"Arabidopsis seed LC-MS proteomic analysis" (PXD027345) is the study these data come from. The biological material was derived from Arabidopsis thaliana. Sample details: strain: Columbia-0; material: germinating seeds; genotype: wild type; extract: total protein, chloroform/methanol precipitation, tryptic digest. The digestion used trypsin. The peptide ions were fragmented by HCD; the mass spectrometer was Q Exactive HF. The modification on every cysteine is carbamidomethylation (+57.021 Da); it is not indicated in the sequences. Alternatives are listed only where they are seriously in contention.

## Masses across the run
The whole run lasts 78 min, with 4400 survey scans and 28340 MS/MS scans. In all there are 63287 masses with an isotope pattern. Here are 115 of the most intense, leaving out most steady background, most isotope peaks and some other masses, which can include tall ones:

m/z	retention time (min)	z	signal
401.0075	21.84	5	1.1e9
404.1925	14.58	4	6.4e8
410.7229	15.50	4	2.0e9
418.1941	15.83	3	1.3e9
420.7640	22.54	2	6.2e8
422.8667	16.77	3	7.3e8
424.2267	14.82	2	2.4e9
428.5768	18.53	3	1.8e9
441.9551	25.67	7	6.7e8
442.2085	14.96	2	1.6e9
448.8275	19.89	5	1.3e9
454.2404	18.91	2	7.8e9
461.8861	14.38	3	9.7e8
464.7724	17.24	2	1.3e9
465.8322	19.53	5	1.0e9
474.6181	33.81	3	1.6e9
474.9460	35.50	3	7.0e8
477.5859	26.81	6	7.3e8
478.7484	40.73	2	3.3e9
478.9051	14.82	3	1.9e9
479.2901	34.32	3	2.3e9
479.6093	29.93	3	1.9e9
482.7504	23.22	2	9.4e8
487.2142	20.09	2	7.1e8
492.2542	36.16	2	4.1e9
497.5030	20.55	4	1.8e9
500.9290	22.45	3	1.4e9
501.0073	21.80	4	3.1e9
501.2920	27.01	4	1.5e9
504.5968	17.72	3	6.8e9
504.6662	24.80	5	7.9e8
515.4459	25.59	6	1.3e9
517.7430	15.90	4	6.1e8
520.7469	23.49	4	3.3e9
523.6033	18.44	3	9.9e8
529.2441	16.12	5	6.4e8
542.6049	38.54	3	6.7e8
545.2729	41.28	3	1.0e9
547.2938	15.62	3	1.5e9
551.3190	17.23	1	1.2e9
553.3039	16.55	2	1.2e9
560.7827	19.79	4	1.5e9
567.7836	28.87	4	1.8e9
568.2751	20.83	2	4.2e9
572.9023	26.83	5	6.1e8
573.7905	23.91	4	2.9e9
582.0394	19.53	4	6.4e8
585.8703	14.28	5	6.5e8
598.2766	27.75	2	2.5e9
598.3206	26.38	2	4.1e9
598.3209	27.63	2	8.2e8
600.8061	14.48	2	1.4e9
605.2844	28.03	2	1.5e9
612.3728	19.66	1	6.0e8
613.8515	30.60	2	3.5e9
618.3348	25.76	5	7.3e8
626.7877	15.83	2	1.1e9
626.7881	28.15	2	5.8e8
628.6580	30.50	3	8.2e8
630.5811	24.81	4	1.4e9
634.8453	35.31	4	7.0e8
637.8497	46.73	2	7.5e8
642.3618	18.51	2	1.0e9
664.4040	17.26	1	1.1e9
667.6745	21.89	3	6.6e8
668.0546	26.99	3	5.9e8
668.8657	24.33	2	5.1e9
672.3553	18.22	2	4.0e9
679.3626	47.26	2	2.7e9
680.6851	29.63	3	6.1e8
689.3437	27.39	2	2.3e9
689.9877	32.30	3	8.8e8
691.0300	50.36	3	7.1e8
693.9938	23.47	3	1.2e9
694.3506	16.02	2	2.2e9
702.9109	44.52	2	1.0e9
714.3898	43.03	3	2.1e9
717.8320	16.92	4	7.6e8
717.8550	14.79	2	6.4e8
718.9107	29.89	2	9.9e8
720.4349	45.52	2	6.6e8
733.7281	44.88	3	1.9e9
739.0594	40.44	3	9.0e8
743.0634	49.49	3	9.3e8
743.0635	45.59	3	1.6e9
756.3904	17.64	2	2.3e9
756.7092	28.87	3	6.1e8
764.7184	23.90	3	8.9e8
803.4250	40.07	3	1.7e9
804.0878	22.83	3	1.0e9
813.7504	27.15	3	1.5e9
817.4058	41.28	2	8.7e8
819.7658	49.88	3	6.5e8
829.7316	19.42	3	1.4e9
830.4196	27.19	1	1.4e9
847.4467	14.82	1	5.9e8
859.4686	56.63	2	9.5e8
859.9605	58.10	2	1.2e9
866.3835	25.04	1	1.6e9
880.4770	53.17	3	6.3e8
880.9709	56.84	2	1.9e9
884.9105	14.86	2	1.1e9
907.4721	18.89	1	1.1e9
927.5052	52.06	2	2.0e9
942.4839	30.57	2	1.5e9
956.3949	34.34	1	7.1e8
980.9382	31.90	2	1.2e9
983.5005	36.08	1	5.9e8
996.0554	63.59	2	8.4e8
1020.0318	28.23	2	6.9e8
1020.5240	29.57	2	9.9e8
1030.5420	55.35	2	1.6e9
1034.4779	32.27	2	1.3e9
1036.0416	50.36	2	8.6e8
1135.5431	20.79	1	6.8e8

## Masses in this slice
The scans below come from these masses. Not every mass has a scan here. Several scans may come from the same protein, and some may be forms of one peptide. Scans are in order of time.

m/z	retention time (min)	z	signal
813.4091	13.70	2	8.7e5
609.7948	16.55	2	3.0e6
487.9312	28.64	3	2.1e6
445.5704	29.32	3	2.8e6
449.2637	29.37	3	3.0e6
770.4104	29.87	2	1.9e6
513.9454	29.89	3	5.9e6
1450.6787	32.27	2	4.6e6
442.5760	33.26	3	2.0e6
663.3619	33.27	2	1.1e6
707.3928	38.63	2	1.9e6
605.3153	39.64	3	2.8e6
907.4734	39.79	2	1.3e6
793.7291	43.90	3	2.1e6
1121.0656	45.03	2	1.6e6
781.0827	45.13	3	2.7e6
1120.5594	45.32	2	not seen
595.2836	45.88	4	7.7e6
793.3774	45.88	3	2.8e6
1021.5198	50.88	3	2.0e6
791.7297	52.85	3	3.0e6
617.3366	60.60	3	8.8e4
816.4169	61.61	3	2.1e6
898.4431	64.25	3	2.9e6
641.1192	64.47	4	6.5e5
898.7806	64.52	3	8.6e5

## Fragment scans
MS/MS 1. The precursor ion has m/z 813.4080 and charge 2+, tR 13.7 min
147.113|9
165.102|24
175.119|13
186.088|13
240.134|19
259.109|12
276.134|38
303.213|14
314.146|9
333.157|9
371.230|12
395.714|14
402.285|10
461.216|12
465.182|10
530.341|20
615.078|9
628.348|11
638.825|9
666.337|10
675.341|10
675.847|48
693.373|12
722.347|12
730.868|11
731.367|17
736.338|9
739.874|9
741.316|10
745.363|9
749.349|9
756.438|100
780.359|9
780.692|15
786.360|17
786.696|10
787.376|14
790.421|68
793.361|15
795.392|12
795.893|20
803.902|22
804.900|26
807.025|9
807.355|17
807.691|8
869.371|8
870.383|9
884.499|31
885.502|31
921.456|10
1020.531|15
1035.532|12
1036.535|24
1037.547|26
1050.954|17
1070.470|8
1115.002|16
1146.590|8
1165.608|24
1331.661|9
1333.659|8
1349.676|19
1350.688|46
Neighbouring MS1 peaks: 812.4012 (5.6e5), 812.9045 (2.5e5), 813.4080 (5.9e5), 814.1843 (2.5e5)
Ion assignments: -
Candidate sequences: no confident match

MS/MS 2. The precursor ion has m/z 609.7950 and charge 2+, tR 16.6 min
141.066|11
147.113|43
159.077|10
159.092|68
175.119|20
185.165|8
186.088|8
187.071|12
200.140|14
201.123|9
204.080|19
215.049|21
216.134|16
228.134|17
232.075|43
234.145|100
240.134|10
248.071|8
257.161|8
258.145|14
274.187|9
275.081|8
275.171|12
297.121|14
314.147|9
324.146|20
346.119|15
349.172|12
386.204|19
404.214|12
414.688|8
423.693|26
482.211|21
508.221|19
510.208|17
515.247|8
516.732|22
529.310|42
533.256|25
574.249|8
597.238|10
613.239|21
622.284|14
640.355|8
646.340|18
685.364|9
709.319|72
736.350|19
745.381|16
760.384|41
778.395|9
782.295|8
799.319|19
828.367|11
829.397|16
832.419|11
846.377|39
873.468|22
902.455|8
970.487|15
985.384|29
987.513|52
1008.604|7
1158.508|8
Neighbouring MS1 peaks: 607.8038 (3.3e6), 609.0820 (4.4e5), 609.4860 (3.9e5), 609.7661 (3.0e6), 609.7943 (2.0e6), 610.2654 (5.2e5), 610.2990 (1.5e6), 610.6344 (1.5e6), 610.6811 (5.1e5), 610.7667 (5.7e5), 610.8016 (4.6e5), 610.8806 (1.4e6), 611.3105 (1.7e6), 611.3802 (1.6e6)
Ion assignments: y1 +K (147.113) | y2 +Q (275.171) | y3 +E (404.214) | y4 +E (533.256) | y5 +L (646.340) | y6 +N (760.384) | y7 +L (873.468) | y8 +N (987.513) | b2 +AC (232.075) | b3 +N (346.119) | y2-H2O (257.161) | y2-NH3 (258.145) | y3-H2O (386.204) | y4-H2O (515.247) | y8-NH3 (970.487) | a2 (204.080)
Candidate sequences:
#1 ACNLNLEEQK - 0.99
Source protein: Alpha-galactosidase (Q9LIN8)
Probably mixed in: ADWHSCLDSK/2 at m/z 609.77, with b2 (187.071) | y2 (234.145) | y3 (349.172) | b4 (510.208) | b5 (597.238) | y5 (622.284) | y6 (709.319) | y7 (846.377) | b8 (985.384)

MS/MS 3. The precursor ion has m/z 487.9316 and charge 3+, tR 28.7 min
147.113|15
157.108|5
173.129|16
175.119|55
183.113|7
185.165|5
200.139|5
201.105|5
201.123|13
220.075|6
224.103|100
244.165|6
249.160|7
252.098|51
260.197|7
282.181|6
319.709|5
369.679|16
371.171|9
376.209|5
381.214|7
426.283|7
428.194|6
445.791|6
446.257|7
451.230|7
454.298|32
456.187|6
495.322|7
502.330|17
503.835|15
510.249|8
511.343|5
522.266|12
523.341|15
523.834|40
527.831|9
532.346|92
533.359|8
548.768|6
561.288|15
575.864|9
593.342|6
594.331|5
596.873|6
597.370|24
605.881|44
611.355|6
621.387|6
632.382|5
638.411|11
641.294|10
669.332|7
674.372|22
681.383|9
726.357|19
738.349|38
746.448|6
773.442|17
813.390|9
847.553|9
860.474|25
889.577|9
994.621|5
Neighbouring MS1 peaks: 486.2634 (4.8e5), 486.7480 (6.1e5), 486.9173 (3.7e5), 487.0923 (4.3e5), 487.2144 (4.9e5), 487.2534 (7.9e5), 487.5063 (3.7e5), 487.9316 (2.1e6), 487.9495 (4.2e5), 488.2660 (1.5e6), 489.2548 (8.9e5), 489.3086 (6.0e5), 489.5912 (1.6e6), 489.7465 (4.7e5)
Ion assignments: y1 +K (147.113) | y3 +SF (381.214) | y5 +ME (641.294) | y6 +P (738.349) | y6 2+ (369.679) | b6 (611.355) | b6-H2O (593.342) | b6-NH3 (594.331)
Candidate sequences:
#1 QKAPVSLPMESFK - 0.90
Source protein: Aminoaldehyde dehydrogenase ALDH10A8, chloroplastic (ALDH10A8, Q9S795)

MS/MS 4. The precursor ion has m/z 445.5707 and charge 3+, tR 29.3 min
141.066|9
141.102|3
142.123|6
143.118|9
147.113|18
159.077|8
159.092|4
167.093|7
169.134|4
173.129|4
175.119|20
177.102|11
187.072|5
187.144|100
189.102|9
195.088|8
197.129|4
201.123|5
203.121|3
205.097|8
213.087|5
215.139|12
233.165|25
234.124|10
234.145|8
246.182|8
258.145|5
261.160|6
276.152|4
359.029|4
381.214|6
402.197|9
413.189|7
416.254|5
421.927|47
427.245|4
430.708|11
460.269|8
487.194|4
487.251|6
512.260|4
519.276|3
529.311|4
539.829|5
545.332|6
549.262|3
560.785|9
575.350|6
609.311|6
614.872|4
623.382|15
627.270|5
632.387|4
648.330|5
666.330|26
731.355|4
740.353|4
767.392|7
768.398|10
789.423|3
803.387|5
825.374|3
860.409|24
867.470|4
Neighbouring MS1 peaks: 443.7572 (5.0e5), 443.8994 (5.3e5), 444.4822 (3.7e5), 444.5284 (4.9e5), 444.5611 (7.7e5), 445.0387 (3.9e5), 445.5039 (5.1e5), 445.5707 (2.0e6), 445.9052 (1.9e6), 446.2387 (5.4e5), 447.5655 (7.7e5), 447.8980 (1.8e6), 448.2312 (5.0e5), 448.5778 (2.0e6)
Ion assignments: y1 +K (147.113) | y2 +S (234.145) | y3 +F (381.214) | y5 +PM (609.311) | y6 +G (666.330) | y7 +H (803.387) | y7 2+ (402.197) | y8 +G (860.409) | y8 2+ (430.708) | y9 2+ +I (487.251) | y10 2+ +F (560.785) | b2 +TI (215.139) | b2-H2O (197.129) | a2 (187.144) | internal GH-CO (167.093) | internal GH (195.088) | internal IF-CO (233.165) | internal IF (261.160)
Candidate sequences:
#1 TIFIGHGPMFSK - 0.99
Source protein: Alkaline-phosphatase-like family protein (At4g29680, Q9SU83)

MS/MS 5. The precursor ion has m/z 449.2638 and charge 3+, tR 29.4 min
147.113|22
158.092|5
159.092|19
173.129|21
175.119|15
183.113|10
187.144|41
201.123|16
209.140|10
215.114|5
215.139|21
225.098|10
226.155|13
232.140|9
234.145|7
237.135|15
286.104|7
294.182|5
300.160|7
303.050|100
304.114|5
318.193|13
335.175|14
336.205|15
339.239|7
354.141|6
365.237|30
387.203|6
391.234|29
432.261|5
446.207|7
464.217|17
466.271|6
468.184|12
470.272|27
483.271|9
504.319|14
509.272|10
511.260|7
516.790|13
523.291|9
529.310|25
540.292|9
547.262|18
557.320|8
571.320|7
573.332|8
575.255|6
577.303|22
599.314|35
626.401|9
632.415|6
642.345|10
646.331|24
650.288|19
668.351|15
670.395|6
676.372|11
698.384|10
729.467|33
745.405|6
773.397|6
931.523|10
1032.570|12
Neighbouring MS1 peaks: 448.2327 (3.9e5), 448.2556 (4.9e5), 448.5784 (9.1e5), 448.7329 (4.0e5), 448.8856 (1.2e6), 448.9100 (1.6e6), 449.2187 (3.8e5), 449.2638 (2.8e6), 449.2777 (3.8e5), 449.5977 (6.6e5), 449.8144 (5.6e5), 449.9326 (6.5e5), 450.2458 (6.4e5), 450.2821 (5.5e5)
Ion assignments: y1 +K (147.113) | y2 +F (294.182) | y3 +P (391.234) | y4 +L (504.319) | y5 +K (632.415) | y6 +P (729.467) | y6 2+ (365.237) | y8 +SD (931.523) | y8 2+ (466.271) | y9 +T (1032.570) | y9 2+ (516.790) | y10 2+ +L (573.332) | b2 +VT (201.123) | b2-H2O (183.113) | a2 (173.129) | internal TSD-H2O (286.104) | internal TSD (304.114) | internal PKL (339.239)
Candidate sequences:
#1 VTLTSDPKLPFK - 0.99
Source protein: Ubiquitin-fold modifier 1 (At1g77710, Q9CA23)
Probably mixed in: HVVFGQVIEGMK/3 at m/z 448.58, with b2 (237.135) | y3 (335.175) | b3 (336.205) | y4 (464.217) | b4 (483.271) | b5 (540.292) | y5 (577.303) | b6 (668.351) | y6 (676.372)

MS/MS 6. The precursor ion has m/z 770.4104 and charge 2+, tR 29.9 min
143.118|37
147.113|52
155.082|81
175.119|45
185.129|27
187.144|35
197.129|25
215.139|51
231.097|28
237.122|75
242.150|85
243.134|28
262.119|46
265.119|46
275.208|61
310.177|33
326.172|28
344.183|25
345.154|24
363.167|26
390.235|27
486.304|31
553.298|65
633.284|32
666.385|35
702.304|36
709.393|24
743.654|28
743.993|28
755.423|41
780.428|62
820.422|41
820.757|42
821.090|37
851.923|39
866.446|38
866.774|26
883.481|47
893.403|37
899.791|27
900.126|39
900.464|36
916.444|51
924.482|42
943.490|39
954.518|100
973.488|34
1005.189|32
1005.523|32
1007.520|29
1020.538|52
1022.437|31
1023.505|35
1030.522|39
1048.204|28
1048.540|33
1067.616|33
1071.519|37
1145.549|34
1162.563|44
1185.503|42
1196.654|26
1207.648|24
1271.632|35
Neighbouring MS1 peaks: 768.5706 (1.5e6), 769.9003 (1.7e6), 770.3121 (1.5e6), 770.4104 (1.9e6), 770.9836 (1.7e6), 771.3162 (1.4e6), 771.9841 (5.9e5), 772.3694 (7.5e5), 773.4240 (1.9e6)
Ion assignments: y1 +K (147.113) | y6 (755.423) | y7 +Q (883.481) | y8 +A (954.518) | y10 +EI (1196.654) | b2 +EL (243.134) | b3 +T (344.183) | y7-NH3 (866.446) | b3-H2O (326.172) | a2 (215.139)
Candidate sequences:
#1 ELTEIAQAAYFRK - 0.99
Source protein: Serine/threonine-protein kinase SRK2B (SRK2B, Q9C958)

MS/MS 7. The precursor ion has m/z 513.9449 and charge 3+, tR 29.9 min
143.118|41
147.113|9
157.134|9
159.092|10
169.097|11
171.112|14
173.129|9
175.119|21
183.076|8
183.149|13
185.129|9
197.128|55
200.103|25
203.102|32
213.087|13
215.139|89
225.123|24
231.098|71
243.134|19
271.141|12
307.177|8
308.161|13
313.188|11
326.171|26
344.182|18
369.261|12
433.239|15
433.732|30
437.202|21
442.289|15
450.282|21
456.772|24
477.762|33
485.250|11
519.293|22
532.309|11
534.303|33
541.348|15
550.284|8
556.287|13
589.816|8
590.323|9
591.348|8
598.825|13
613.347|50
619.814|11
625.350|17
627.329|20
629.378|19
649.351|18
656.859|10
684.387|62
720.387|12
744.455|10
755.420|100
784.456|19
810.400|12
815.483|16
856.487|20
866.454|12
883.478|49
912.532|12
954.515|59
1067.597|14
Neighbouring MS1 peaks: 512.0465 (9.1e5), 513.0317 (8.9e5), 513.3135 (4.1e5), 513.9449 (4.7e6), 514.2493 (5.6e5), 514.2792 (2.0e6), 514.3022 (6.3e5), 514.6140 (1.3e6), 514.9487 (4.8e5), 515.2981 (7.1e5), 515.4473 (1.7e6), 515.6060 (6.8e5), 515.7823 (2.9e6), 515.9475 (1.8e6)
Same neutral mass as scan 6, at another charge and at about the same time. Shared peaks include that scan's b2, b3, y1, y6, y7 and y8.
Ion assignments: y1 +K (147.113) | y3 +FR (450.282) | y4 +Y (613.347) | y4 2+ (307.177) | y5 +A (684.387) | y6 +A (755.420) | y7 +Q (883.478) | y8 +A (954.515) | y8 2+ (477.762) | y9 +I (1067.597) | y9 2+ (534.303) | y10 2+ +E (598.825) | y11 2+ +T (649.351) | b2 +EL (243.134) | b3 +T (344.182) | y7-NH3 (866.454) | y7-NH3 2+ (433.732) | y10-H2O 2+ (589.816) | b2-H2O (225.123) | b3-H2O (326.171) | a2 (215.139) | internal IA-CO (157.134) | internal IA (185.129) | internal AQ (200.103) | internal TE-CO (203.102) | internal TE-H2O (213.087) | internal TE (231.098) | internal AQA (271.141) | internal IAQ (313.188)
Candidate sequences:
#1 ELTEIAQAAYFRK - 0.99
Source protein: Serine/threonine-protein kinase SRK2B (SRK2B, Q9C958)

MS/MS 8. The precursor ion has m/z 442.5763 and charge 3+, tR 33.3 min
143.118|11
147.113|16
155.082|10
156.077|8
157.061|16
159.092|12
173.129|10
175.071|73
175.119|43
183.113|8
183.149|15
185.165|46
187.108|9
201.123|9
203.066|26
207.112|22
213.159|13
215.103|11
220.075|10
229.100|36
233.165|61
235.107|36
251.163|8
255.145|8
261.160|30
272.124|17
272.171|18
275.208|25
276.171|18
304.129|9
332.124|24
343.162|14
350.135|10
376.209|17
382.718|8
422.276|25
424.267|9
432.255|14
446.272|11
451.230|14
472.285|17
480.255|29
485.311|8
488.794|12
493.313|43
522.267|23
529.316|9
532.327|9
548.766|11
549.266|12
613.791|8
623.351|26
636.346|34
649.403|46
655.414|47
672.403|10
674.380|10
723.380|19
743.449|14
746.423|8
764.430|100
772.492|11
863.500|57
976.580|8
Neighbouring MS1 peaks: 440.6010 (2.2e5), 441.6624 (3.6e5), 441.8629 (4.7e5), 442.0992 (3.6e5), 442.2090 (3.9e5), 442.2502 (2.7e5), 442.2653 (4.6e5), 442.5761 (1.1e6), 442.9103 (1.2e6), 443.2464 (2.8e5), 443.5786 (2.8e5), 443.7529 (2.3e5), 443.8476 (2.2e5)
Ion assignments: y1 +K (147.113) | y2 +K (275.208) | y3 +F (422.276) | y4 +A (493.313) | y6 +GV (649.403) | y7 +D (764.430) | y7 2+ (382.718) | y8 +V (863.500) | y8 2+ (432.255) | y9 +L (976.580) | y9 2+ (488.794) | b2 +DS (203.066) | b3 +F (350.135) | y7-H2O (746.423) | b3-H2O (332.124) | a2 (175.071) | internal VDG (272.124) | internal DGVA (343.162)
Candidate sequences:
#1 DSFLVDGVAFKK - 0.99
Source protein: T-complex protein 1 subunit eta (CCT7, Q9SF16)

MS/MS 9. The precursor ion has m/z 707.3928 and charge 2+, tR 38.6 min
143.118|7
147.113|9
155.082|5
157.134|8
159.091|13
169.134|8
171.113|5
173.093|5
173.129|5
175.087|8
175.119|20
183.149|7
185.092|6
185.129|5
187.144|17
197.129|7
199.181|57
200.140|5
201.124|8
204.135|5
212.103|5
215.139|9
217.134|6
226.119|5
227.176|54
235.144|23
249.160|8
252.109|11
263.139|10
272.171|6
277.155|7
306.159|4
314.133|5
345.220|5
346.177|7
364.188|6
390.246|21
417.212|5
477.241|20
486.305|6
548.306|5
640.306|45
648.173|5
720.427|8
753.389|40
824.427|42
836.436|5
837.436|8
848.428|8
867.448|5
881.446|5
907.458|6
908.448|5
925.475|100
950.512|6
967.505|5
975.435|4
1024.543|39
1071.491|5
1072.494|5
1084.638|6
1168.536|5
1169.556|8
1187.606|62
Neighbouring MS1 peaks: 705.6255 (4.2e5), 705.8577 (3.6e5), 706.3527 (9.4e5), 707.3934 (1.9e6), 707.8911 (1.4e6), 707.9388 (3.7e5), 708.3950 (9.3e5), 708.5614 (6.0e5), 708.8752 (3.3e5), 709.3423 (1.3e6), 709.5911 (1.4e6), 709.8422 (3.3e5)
Ion assignments: y1 +R (175.119) | y5 (477.241) | y6 +Y (640.306) | y7 +L (753.389) | y8 +A (824.427) | y9 +T (925.475) | y10 +V (1024.543) | y11 +Y (1187.606) | b2 +LI (227.176) | y9-H2O (907.458) | y9-NH3 (908.448) | a2 (199.181) | internal TA-H2O (155.082) | internal AL-CO (157.134) | internal TA (173.093) | internal VT-CO (173.129) | internal AL (185.129) | internal VT (201.124) | internal YV-CO (235.144) | internal IY-CO (249.160) | internal YV (263.139) | internal IY (277.155) | internal YVT-H2O (346.177) | internal YVT (364.188)
Candidate sequences:
#1 LIYVTALYSGTGR - 0.99
Source protein: Selenium-binding protein 2 (SBP2, Q93WN0)

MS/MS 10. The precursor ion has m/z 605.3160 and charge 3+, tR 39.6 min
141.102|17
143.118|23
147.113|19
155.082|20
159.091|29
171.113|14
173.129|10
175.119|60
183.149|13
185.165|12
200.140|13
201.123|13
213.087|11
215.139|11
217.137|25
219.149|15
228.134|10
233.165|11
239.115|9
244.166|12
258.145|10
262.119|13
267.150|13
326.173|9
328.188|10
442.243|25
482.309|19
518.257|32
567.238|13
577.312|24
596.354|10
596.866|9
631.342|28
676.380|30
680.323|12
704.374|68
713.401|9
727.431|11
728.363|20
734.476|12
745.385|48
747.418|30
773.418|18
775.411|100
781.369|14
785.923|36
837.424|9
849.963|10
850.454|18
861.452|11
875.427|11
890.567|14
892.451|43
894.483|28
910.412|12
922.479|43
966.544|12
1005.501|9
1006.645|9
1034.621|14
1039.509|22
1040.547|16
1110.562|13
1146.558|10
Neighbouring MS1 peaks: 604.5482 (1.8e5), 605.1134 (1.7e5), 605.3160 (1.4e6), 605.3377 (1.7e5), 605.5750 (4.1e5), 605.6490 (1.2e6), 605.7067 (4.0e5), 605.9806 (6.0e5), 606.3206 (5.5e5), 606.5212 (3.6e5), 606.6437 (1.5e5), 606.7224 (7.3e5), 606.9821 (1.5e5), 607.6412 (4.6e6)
Ion assignments: y1 +K (147.113) | y4 +NQE (518.257) | y5 +L (631.342) | y6 +N (745.385) | y7 +F (892.451) | y9 +AF (1110.562) | b4 (442.243) | b6 +YV (704.374) | b7 +A (775.411) | b8 +F (922.479) | y2-H2O (258.145) | y6-NH3 (728.363) | y7-NH3 (875.427) | a6 (676.380) | a7 (747.418) | a8 (894.483)
Candidate sequences:
#1 RGEVYVAFFNLNQEK - 0.99
Source protein: Alpha-galactosidase (Q9LIN8)

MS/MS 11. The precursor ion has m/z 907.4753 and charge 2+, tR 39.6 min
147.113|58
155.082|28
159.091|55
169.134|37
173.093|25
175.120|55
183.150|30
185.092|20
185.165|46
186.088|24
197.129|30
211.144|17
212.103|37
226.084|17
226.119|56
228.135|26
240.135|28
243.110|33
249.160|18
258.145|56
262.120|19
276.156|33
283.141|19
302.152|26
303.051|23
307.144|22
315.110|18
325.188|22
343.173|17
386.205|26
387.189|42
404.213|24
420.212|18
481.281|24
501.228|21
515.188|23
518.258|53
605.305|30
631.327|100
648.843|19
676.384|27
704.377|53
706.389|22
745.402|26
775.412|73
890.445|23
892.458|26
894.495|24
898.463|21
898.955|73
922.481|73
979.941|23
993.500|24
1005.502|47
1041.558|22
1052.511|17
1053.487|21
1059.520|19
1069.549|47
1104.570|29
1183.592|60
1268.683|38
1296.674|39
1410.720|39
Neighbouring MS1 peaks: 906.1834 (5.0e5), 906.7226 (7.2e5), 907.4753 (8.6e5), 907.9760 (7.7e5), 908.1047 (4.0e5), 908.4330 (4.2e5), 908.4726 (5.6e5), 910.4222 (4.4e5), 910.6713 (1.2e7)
The same neutral mass as scan 10, at another charge and at about the same time. The peaks in common include that scan's b6, b7, b8, y1, y4 and y7.
Ion assignments: y1 +K (147.113) | y2 +E (276.156) | y3 +Q (404.213) | y4 +N (518.258) | y7 +FNL (892.458) | b3 +RGE (343.173) | b5 +VY (605.305) | b6 +V (704.377) | b7 +A (775.412) | b8 +F (922.481) | b9 +F (1069.549) | b10 +N (1183.592) | b11 +L (1296.674) | b11 2+ (648.843) | b12 +N (1410.720) | y2-H2O (258.145) | y3-H2O (386.205) | y3-NH3 (387.189) | y4-NH3 (501.228) | a6 (676.384) | a9 (1041.558) | a11 (1268.683) | parent-H2O 2+ (898.463) | parent-NH3 2+ (898.955) | internal NL (228.135) | internal NQ (243.110) | internal FN (262.120)
Candidate sequences:
#1 RGEVYVAFFNLNQEK - 0.90
Source protein: Alpha-galactosidase (Q9LIN8)

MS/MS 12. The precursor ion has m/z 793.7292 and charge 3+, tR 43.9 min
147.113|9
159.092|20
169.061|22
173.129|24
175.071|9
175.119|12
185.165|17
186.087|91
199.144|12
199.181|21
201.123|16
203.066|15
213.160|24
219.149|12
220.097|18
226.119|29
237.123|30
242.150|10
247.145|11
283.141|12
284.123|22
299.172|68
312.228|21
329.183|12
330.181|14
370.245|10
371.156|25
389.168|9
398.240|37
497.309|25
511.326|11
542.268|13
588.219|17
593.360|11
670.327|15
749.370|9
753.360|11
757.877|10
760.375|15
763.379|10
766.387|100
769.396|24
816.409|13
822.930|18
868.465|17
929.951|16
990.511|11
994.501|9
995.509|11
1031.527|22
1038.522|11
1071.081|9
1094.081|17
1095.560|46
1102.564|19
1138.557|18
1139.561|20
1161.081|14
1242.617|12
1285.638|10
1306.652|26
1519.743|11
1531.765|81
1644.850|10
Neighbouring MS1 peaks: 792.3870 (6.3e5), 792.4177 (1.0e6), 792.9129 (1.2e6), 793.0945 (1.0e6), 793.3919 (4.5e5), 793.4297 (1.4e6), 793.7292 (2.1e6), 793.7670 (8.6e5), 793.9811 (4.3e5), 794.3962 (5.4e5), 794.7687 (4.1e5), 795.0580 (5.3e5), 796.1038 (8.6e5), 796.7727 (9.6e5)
Ion assignments: y5 (588.219) | y12 (1285.638) | y14 +PH (1519.743) | y14 2+ (760.375) | y19 2+ (1038.522) | b2 +DS (203.066) | b4 +VS (389.168) | y2-H2O (186.087) | y17-NH3 2+ (929.951) | b3-H2O (284.123) | b4-H2O (371.156) | a2 (175.071)
Candidate sequences:
#1 DSVSIQVEPHGPALFVLHCSNA at M+2 - 0.90
Source protein: Alpha-galactosidase (Q9LIN8)

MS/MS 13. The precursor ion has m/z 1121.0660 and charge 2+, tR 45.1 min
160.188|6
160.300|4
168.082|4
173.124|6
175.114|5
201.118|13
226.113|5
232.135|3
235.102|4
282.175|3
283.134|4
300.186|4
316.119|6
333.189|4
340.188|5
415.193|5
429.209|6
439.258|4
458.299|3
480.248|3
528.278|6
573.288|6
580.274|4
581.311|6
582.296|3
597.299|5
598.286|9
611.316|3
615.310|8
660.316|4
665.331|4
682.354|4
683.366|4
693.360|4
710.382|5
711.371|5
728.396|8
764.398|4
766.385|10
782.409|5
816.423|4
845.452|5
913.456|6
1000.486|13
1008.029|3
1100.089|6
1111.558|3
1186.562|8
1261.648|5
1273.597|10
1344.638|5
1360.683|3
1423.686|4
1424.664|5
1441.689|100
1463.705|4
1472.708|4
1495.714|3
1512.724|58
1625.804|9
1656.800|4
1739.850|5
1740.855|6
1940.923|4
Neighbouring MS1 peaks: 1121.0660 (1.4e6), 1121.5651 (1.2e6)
Ion assignments: y3 +TGR (333.189) | y5 +TF (581.311) | y7 +GQ (766.385) | y8 +F (913.456) | y9 +S (1000.486) | y10 +W (1186.562) | y11 +S (1273.597) | y12 +A (1344.638) | y13 +P (1441.689) | y14 +A (1512.724) | y15 +I (1625.804) | y16 +N (1739.850) | y18 +SN (1940.923) | b6 (615.310) | b7 +I (728.396) | y13-H2O (1423.686) | y13-NH3 (1424.664) | y14-NH3 (1495.714) | b6-H2O (597.299) | b6-NH3 (598.286) | b7-H2O (710.382) | b7-NH3 (711.371) | b8-NH3 (782.409) | parent-H2O 2+ (1111.558) | internal VSNN (415.193) | internal SNNI (429.209) | y16 isotope (1740.855)
Candidate sequences:
#1 TVVSNNIAPASWSFGQTFTGR at M+1 - 0.99
Source protein: Expansin-A15 (EXPA15, O80622)

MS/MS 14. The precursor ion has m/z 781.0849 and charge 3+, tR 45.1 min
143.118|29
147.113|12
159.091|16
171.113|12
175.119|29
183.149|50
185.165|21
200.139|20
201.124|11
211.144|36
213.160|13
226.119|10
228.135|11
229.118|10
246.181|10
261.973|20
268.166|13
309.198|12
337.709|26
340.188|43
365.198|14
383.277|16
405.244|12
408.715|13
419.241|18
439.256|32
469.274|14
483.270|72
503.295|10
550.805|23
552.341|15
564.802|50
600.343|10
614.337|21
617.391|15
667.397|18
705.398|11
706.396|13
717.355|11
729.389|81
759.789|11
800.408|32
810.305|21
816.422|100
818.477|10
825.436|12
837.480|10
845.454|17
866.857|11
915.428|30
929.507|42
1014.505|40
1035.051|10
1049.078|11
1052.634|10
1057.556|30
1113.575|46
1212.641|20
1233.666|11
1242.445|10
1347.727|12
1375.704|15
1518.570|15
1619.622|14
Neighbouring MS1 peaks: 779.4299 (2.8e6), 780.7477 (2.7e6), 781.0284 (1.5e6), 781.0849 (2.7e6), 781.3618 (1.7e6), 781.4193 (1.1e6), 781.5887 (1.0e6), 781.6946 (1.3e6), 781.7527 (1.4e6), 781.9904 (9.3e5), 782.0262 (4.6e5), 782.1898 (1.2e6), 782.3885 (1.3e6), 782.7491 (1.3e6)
Ion assignments: y1 +R (175.119) | y5 (800.408) | y7 +VD (1014.505) | y8 +V (1113.575) | y9 +V (1212.641) | y10 +Y (1375.704) | b3 +RLL (383.277) | b5 +PH (617.391) | b5 2+ (309.198) | b6 2+ +G (337.709) | b7 +Y (837.480) | b7 2+ (419.241) | b8 2+ +Q (483.270) | b9 2+ +Y (564.802) | b10 2+ +V (614.337) | immonium W (159.091)
Candidate sequences:
#1 RLLPHGYQYVVVDYLWYR at M+1 - 0.99
Source protein: Alpha-galactosidase (Q9LIN8)

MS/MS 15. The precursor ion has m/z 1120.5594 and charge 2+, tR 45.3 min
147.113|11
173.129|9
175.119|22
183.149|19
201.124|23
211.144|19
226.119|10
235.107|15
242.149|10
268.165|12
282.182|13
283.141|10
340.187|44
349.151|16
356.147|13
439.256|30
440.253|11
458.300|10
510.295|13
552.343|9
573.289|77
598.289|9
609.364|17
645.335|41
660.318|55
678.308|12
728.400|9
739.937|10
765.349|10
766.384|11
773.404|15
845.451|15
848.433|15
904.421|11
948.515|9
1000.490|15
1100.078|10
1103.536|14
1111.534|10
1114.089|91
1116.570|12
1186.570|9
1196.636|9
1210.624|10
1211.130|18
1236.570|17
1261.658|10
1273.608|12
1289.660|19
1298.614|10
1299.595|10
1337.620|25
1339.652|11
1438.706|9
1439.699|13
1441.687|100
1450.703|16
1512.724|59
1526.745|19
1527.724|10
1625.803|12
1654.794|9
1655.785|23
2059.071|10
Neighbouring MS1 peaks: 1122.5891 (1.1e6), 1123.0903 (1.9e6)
Ion assignments: y1 +R (175.119) | y7 (766.384) | y9 +SF (1000.490) | y10 +W (1186.570) | y11 +S (1273.608) | y13 +PA (1441.687) | y14 +A (1512.724) | y15 +I (1625.803) | b2 +TV (201.124) | b7 (728.400) | b3-H2O (282.182) | b6-NH3 (598.289) | a2 (173.129)
Candidate sequences:
#1 TVVSNNIAPASWSFGQTFTGR - 0.90
Source protein: Expansin-A15 (EXPA15, O80622)

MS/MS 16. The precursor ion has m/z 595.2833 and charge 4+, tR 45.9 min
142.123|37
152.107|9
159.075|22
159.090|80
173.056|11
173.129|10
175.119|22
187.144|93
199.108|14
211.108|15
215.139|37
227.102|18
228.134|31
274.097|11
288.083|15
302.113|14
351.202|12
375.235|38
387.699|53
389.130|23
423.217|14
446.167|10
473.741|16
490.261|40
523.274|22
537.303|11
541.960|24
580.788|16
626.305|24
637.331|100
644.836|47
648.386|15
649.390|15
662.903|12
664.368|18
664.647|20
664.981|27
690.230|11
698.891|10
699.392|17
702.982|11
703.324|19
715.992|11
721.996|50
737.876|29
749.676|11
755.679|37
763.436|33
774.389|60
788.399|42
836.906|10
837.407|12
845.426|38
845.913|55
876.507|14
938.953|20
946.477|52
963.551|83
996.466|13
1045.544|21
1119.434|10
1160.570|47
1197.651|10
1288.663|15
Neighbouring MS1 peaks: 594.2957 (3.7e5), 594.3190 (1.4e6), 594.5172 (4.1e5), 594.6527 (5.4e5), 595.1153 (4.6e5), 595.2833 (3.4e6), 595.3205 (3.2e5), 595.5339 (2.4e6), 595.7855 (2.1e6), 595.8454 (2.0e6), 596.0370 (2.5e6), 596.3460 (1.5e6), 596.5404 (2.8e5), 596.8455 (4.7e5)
Ion assignments: y1 +R (175.119) | y3 +IS (375.235) | y4 +D (490.261) | y5 +F (637.331) | y6 +H (774.389) | y6 2+ (387.699) | y7 +A (845.426) | y7 2+ (423.217) | y8 +T (946.477) | y8 2+ (473.741) | y9 +V (1045.544) | y9 2+ (523.274) | y10 +D (1160.570) | y10 2+ (580.788) | y11 +K (1288.663) | y11 2+ (644.836) | y12 2+ +W (737.876) | y13 2+ +T (788.399) | y14 2+ +D (845.913) | y15 2+ +W (938.953) | y15 3+ (626.305) | y16 2+ +D (996.466) | y16 3+ (664.647) | y17 3+ +D (702.982) | y18 3+ +G (721.996) | y19 3+ +T (755.679) | b2 +IT (215.139) | y14-H2O 2+ (836.906) | y14-NH3 2+ (837.407) | a2 (187.144) | internal TG (159.075) | internal GD (173.056) | internal GDD (288.083) | internal DW (302.113) | internal TGDD (389.130) | immonium W (159.090) | y16 3+ isotope (664.981)
Candidate sequences:
#1 ITGDDWDTWKDVTAHFDISR - 0.99
Source protein: Alpha-galactosidase (Q9LIN8)
Probably mixed in: VQSIVAEIFGK/2 at m/z 595.84, with b2 (228.134) | y3 (351.202) | y6 (664.368) | y7 (763.436) | y9 (963.551)

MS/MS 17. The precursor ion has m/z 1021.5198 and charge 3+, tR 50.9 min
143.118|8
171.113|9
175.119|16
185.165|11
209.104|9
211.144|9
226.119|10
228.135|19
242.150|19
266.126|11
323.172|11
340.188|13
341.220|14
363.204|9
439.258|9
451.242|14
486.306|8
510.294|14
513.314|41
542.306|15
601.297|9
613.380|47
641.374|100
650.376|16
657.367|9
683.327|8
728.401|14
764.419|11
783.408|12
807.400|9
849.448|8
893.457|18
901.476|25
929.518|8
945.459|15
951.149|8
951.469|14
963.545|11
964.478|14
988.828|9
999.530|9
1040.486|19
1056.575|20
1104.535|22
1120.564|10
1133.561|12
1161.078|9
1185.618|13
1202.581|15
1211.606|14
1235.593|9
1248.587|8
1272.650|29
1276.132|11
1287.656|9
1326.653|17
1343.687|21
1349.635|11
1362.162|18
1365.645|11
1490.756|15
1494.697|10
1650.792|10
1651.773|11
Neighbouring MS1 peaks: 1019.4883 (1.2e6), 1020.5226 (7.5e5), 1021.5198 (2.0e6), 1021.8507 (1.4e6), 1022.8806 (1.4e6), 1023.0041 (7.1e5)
Ion assignments: y1 +R (175.119) | y4 +PLT (486.306) | y7 +FSE (849.448) | y8 +D (964.478) | y10 +GV (1120.564) | y11 +D (1235.593) | y22 2+ (1287.656) | b14 2+ (783.408) | y12-NH3 (1365.645) | y12-NH3 2+ (683.327)
Candidate sequences:
#1 ALSSQHQ(deam)VRVEIESLFDGVDFSEPLTR at M+2 - 0.70
#2 ALSSQ(deam)HQVRVEIESLFDGVDFSEPLTR at M+2 - 0.15
Source protein: Heat shock 70 kDa protein BIP1 (BIP1, Q9LKR3)

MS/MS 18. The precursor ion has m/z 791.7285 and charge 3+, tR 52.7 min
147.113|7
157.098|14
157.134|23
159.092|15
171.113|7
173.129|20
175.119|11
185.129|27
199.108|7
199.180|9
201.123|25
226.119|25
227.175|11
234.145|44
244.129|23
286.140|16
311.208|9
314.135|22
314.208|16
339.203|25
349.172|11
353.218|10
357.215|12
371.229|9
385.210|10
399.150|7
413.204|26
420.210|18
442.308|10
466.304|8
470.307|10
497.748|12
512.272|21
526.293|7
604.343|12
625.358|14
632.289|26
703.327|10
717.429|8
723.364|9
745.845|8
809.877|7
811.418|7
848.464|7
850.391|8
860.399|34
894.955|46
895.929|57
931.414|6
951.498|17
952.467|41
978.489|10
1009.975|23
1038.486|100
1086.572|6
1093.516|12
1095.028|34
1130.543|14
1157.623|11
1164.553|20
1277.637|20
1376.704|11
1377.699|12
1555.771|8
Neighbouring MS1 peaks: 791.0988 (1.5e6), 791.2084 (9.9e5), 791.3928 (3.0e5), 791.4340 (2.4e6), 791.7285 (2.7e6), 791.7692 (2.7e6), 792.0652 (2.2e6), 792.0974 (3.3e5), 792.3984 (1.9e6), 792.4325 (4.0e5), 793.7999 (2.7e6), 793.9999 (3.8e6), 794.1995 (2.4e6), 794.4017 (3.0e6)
Ion assignments: y1 +R (175.119) | y6 (723.364) | y8 2+ +RD (497.748) | y12 2+ (745.845) | y13 2+ +Q (809.877) | y14 2+ +T (860.399) | y16 2+ +LA (952.467) | y17 2+ +D (1009.975) | y18 2+ +G (1038.486) | y19 2+ +I (1095.028) | y20 2+ +A (1130.543) | b2 +LA (185.129) | a2 (157.134) | internal IGD (286.140)
Candidate sequences:
#1 LAIGDLATQYFADRDIFCAGR - 0.99
Source protein: T-complex protein 1 subunit eta (CCT7, Q9SF16)

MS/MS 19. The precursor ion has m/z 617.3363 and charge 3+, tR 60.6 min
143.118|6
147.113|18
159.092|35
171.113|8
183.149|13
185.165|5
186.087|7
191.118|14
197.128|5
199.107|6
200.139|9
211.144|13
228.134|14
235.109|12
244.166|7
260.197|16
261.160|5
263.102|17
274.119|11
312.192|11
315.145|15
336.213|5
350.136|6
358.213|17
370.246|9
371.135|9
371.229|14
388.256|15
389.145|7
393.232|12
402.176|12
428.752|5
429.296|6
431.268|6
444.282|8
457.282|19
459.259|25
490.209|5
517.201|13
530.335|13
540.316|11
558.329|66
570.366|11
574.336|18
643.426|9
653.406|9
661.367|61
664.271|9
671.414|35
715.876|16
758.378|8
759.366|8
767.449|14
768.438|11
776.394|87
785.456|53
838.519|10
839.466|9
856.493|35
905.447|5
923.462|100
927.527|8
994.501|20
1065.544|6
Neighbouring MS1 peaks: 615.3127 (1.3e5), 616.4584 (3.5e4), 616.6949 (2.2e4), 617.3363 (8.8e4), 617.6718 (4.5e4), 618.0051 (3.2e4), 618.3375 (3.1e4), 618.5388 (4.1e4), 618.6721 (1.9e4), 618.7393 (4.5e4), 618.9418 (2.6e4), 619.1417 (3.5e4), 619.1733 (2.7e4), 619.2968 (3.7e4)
Ion assignments: y1 +K (147.113) | y2 +I (260.197) | y3 +Q (388.256) | y4 +W (574.336) | y5 +S (661.367) | y6 +D (776.394) | y7 +F (923.462) | y8 +A (994.501) | y9 +A (1065.544) | b2 +TP (199.107) | b3 +L (312.192) | b4 +F (459.259) | b5 +V (558.329) | b6 +I (671.414) | b7 +N (785.456) | b8 +A (856.493) | b9 +A (927.527) | y3-H2O (370.246) | y3-NH3 (371.229) | y6-H2O (758.378) | y6-NH3 (759.366) | y7-H2O (905.447) | b5-H2O (540.316) | b6-H2O (653.406) | b7-H2O (767.449) | b8-NH3 (839.466) | a2 (171.113) | a4 (431.268) | a5 (530.335) | internal PL-CO (183.149) | internal NA (186.087) | internal IN-CO (200.139) | internal PL (211.144) | internal IN (228.134) | internal FD-CO (235.109) | internal LF (261.160) | internal FD (263.102) | internal SW (274.119) | internal WQ (315.145) | internal FDS (350.136) | internal PLF (358.213) | internal DSW-H2O (371.135) | internal DSW (389.145) | internal SWQ (402.176) | internal PLFV (457.282) | internal DSWQ (517.201) | internal PLFVI (570.366) | immonium W (159.092)
Candidate sequences:
#1 TPLFVINAAFDSWQIK - 0.98
Source protein: Pectin acetylesterase 7 (PAE7, Q940J8) (or a close relative)

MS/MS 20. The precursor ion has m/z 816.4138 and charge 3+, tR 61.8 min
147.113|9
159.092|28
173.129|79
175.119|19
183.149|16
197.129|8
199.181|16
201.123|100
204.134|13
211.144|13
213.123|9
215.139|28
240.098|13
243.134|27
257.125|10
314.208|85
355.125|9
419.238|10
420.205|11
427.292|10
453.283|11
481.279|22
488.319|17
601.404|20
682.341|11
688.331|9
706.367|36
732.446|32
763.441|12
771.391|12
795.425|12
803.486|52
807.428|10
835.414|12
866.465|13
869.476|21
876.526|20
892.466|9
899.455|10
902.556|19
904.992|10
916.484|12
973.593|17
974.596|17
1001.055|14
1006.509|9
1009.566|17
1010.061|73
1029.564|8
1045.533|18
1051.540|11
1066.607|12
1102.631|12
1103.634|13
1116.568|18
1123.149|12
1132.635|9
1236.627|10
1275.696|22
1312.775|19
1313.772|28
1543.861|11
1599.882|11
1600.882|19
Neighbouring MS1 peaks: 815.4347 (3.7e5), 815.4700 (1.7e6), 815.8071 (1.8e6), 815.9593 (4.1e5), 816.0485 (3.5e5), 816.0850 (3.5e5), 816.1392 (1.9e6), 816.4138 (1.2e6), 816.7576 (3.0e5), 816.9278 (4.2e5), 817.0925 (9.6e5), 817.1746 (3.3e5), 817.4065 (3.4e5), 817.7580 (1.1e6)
Ion assignments: -
Candidate sequences: not identified
Several fragments fit a peptide of similar m/z: TVLIPIAHGTEPLEAVAMITVLR/3 at m/z 815.47, with y1 (175.119) | b2 (201.123) | b3 (314.208) | b4 (427.292) | y4 (488.319) | y5 (601.404) | y6 (732.446) | y7 (803.486) | y9 (973.593) | y10 (1102.631) | b11 (1132.635) | y15 (1599.882)

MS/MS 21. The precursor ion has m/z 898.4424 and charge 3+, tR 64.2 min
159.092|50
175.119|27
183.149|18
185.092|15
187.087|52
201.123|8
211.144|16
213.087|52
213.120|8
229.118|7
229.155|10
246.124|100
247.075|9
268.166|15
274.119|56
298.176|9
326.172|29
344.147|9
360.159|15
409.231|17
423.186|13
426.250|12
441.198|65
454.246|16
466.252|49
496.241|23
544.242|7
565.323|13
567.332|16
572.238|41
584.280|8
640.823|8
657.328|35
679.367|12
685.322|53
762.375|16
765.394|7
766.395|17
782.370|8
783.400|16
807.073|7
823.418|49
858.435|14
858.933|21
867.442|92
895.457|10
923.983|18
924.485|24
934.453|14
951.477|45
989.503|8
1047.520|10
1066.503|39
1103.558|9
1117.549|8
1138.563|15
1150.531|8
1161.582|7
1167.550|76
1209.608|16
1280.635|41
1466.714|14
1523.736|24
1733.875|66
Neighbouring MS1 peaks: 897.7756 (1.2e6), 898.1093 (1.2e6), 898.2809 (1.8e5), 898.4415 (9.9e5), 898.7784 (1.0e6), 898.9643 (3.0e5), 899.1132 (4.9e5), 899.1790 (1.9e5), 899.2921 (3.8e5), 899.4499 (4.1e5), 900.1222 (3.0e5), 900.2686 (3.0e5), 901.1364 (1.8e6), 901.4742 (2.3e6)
Ion assignments: y1 +R (175.119) | y3 +PH (409.231) | y4 +G (466.252) | y5 +V (565.323) | y6 +N (679.367) | y7 +S (766.395) | y8 +G (823.418) | y9 +Q (951.477) | y10 +D (1066.503) | y11 +T (1167.550) | y11 2+ (584.280) | y12 +L (1280.635) | y12 2+ (640.823) | y13 +W (1466.714) | y14 +G (1523.736) | y14 2+ (762.375) | y16 +PL (1733.875) | y16 2+ (867.442) | y17 2+ +L (923.983) | y18 2+ +M (989.503) | y20 2+ +LD (1103.558) | y22 2+ +PD (1209.608) | b2 +SW (274.119) | y9-NH3 (934.453) | y11-NH3 (1150.531) | y16-H2O 2+ (858.435) | y16-NH3 2+ (858.933) | a2 (246.124) | internal LP-CO (183.149) | internal PD-CO (185.092) | internal DL-CO (201.123) | internal LP (211.144) | internal PD (213.087) | internal DL (229.118) | internal DM (247.075) | internal PLG (268.166) | internal PDL (326.172) | internal DLD (344.147) | internal LDM (360.159) | internal PDLD (441.198) | internal PLGW (454.246) | internal PLGWL (567.332) | internal PDLDM (572.238) | internal PDLDML (685.322) | immonium W (159.092) | y17 2+ isotope (924.485)
Candidate sequences:
#1 SWPDLDMLPLGWLTDQGSNVGPHR at M+2 - 0.99
Source protein: Alpha-galactosidase (Q9LIN8)

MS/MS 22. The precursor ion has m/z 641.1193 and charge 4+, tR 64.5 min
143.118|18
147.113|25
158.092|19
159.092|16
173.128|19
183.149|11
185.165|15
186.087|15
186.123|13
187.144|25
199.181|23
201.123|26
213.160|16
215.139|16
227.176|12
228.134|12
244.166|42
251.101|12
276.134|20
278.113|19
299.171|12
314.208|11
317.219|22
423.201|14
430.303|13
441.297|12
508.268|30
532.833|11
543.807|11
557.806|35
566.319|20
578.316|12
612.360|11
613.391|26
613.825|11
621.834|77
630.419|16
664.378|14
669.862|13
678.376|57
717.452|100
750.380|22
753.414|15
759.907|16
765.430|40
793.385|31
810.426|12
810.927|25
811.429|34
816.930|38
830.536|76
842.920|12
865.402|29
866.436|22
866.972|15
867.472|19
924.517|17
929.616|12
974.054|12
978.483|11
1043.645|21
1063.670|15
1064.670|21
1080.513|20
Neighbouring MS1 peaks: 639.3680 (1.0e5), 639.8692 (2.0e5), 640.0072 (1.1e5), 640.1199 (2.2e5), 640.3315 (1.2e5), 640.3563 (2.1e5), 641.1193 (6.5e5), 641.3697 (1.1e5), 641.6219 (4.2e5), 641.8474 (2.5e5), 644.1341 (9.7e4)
Ion assignments: y1 +K (147.113) | y3 +GL (317.219) | y4 +L (430.303) | y6 +SI (630.419) | y7 +S (717.452) | y8 +I (830.536) | y10 +NV (1043.645) | b4 (441.297) | b9 2+ (508.268) | b10 2+ +V (557.806) | b11 2+ +Q (621.834) | b12 2+ +I (678.376) | b13 2+ +Y (759.907) | b14 2+ +N (816.930) | y6-NH3 (613.391) | b12-NH3 2+ (669.862) | internal IS-CO (173.128) | internal VI-CO (185.165) | internal IL-CO (199.181) | internal IS (201.123) | internal VI (213.160) | internal IL (227.176) | internal VQ (228.134) | internal YN (278.113) | internal SIL (314.208)
Candidate sequences:
#1 GRKVPSFENVQIYNVISSILGLK - 0.99
Source protein: Alkaline-phosphatase-like family protein (At4g29680, Q9SU83)

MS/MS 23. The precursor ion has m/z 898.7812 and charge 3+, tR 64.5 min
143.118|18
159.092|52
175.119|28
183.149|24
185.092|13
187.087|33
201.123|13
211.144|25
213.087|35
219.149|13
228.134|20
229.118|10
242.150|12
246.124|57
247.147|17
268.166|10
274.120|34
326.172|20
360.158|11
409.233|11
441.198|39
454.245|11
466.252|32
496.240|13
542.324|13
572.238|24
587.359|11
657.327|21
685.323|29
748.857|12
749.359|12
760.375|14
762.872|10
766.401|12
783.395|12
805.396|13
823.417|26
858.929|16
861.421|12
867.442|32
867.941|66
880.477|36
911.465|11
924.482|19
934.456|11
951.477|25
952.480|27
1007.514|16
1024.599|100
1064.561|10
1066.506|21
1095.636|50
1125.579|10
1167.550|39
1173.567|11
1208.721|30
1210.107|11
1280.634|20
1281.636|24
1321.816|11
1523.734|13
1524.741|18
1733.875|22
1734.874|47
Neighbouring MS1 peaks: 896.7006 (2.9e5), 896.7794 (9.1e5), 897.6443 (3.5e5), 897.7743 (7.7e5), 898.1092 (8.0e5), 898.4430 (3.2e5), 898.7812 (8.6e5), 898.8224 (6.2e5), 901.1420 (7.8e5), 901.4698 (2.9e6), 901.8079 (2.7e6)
Ion assignments: y1 +R (175.119) | y3 +PH (409.233) | y4 +G (466.252) | y7 +SNV (766.401) | y8 +G (823.417) | y9 +Q (951.477) | y10 +D (1066.506) | y11 +T (1167.550) | y12 +L (1280.634) | y14 +GW (1523.734) | y16 +PL (1733.875) | y16 2+ (867.442) | b2 +SW (274.120) | b13 (1524.741) | y9-NH3 (934.456) | y16-NH3 2+ (858.929) | a2 (246.124) | internal PLG (268.166) | internal PDL (326.172) | internal LDM (360.158) | internal PDLD (441.198) | internal PLGW (454.245) | internal PDLDM (572.238) | internal PDLDML (685.323) | immonium W (159.092) | y16 2+ isotope (867.941) | y9 isotope (952.480) | y12 isotope (1281.636) | y16 isotope (1734.874)
Candidate sequences:
#1 SWPDLDMLPLGWLTDQGSNVGPHR at M+3 - 0.98
Source protein: Alpha-galactosidase (Q9LIN8)

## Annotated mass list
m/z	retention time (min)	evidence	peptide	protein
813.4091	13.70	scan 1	unknown	-
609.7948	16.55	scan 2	ACNLNLEEQK	Alpha-galactosidase (Q9LIN8)
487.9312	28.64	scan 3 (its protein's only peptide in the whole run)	QKAPVSLPMESFK	ALDH10A8 (rests on one peptide)
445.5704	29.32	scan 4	TIFIGHGPMFSK	Alkaline-phosphatase-like family protein (Q9SU83)
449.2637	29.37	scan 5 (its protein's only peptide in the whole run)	VTLTSDPKLPFK	At1g77710 (rests on one peptide)
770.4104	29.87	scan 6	ELTEIAQAAYFRK	SRK2B
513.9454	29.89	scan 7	ELTEIAQAAYFRK	SRK2B
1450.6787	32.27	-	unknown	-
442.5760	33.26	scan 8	DSFLVDGVAFKK	CCT7
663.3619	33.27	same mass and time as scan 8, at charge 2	DSFLVDGVAFKK	CCT7
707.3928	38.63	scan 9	LIYVTALYSGTGR	SBP2
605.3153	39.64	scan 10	RGEVYVAFFNLNQEK	Alpha-galactosidase (Q9LIN8)
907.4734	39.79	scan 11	RGEVYVAFFNLNQEK	Alpha-galactosidase (Q9LIN8)
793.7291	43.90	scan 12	DSVSIQVEPHGPALFVLHCSNA at M+2	Alpha-galactosidase (Q9LIN8)
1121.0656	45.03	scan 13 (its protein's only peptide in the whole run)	TVVSNNIAPASWSFGQTFTGR at M+1	EXPA15 (rests on one peptide)
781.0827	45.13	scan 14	RLLPHGYQYVVVDYLWYR at M+1	Alpha-galactosidase (Q9LIN8)
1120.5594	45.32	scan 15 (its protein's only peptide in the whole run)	TVVSNNIAPASWSFGQTFTGR	EXPA15 (rests on one peptide)
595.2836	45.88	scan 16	ITGDDWDTWKDVTAHFDISR	Alpha-galactosidase (Q9LIN8)
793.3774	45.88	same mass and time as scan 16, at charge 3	ITGDDWDTWKDVTAHFDISR	Alpha-galactosidase (Q9LIN8)
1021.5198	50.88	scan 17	ALSSQHQ(deam)VRVEIESLFDGVDFSEPLTR at M+2 (uncertain)	BIP1
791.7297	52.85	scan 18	LAIGDLATQYFADRDIFCAGR	CCT7
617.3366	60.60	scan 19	TPLFVINAAFDSWQIK	PAE7 (or a close relative)
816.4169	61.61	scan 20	unknown	-
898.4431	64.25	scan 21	SWPDLDMLPLGWLTDQGSNVGPHR at M+2	Alpha-galactosidase (Q9LIN8)
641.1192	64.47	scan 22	GRKVPSFENVQIYNVISSILGLK	Alkaline-phosphatase-like family protein (Q9SU83)
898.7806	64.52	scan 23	SWPDLDMLPLGWLTDQGSNVGPHR at M+3	Alpha-galactosidase (Q9LIN8)

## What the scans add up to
- Scans 2, 10, 11, 12, 14, 16, 21 and 23: 6 peptides of Alpha-galactosidase (Q9LIN8). These scans cover residues 71-88, 279-298, 315-348, 600-614 and 655-676 of its 676 residues.
- Scans 4 and 22: 2 peptides of Alkaline-phosphatase-like family protein (At4g29680, Q9SU83). These scans cover residues 443-477 of its 496 residues.
- Scans 8 and 18: 2 peptides of T-complex protein 1 subunit eta (CCT7, Q9SF16). These scans cover residues 210-221 and 296-316 of its 557 residues.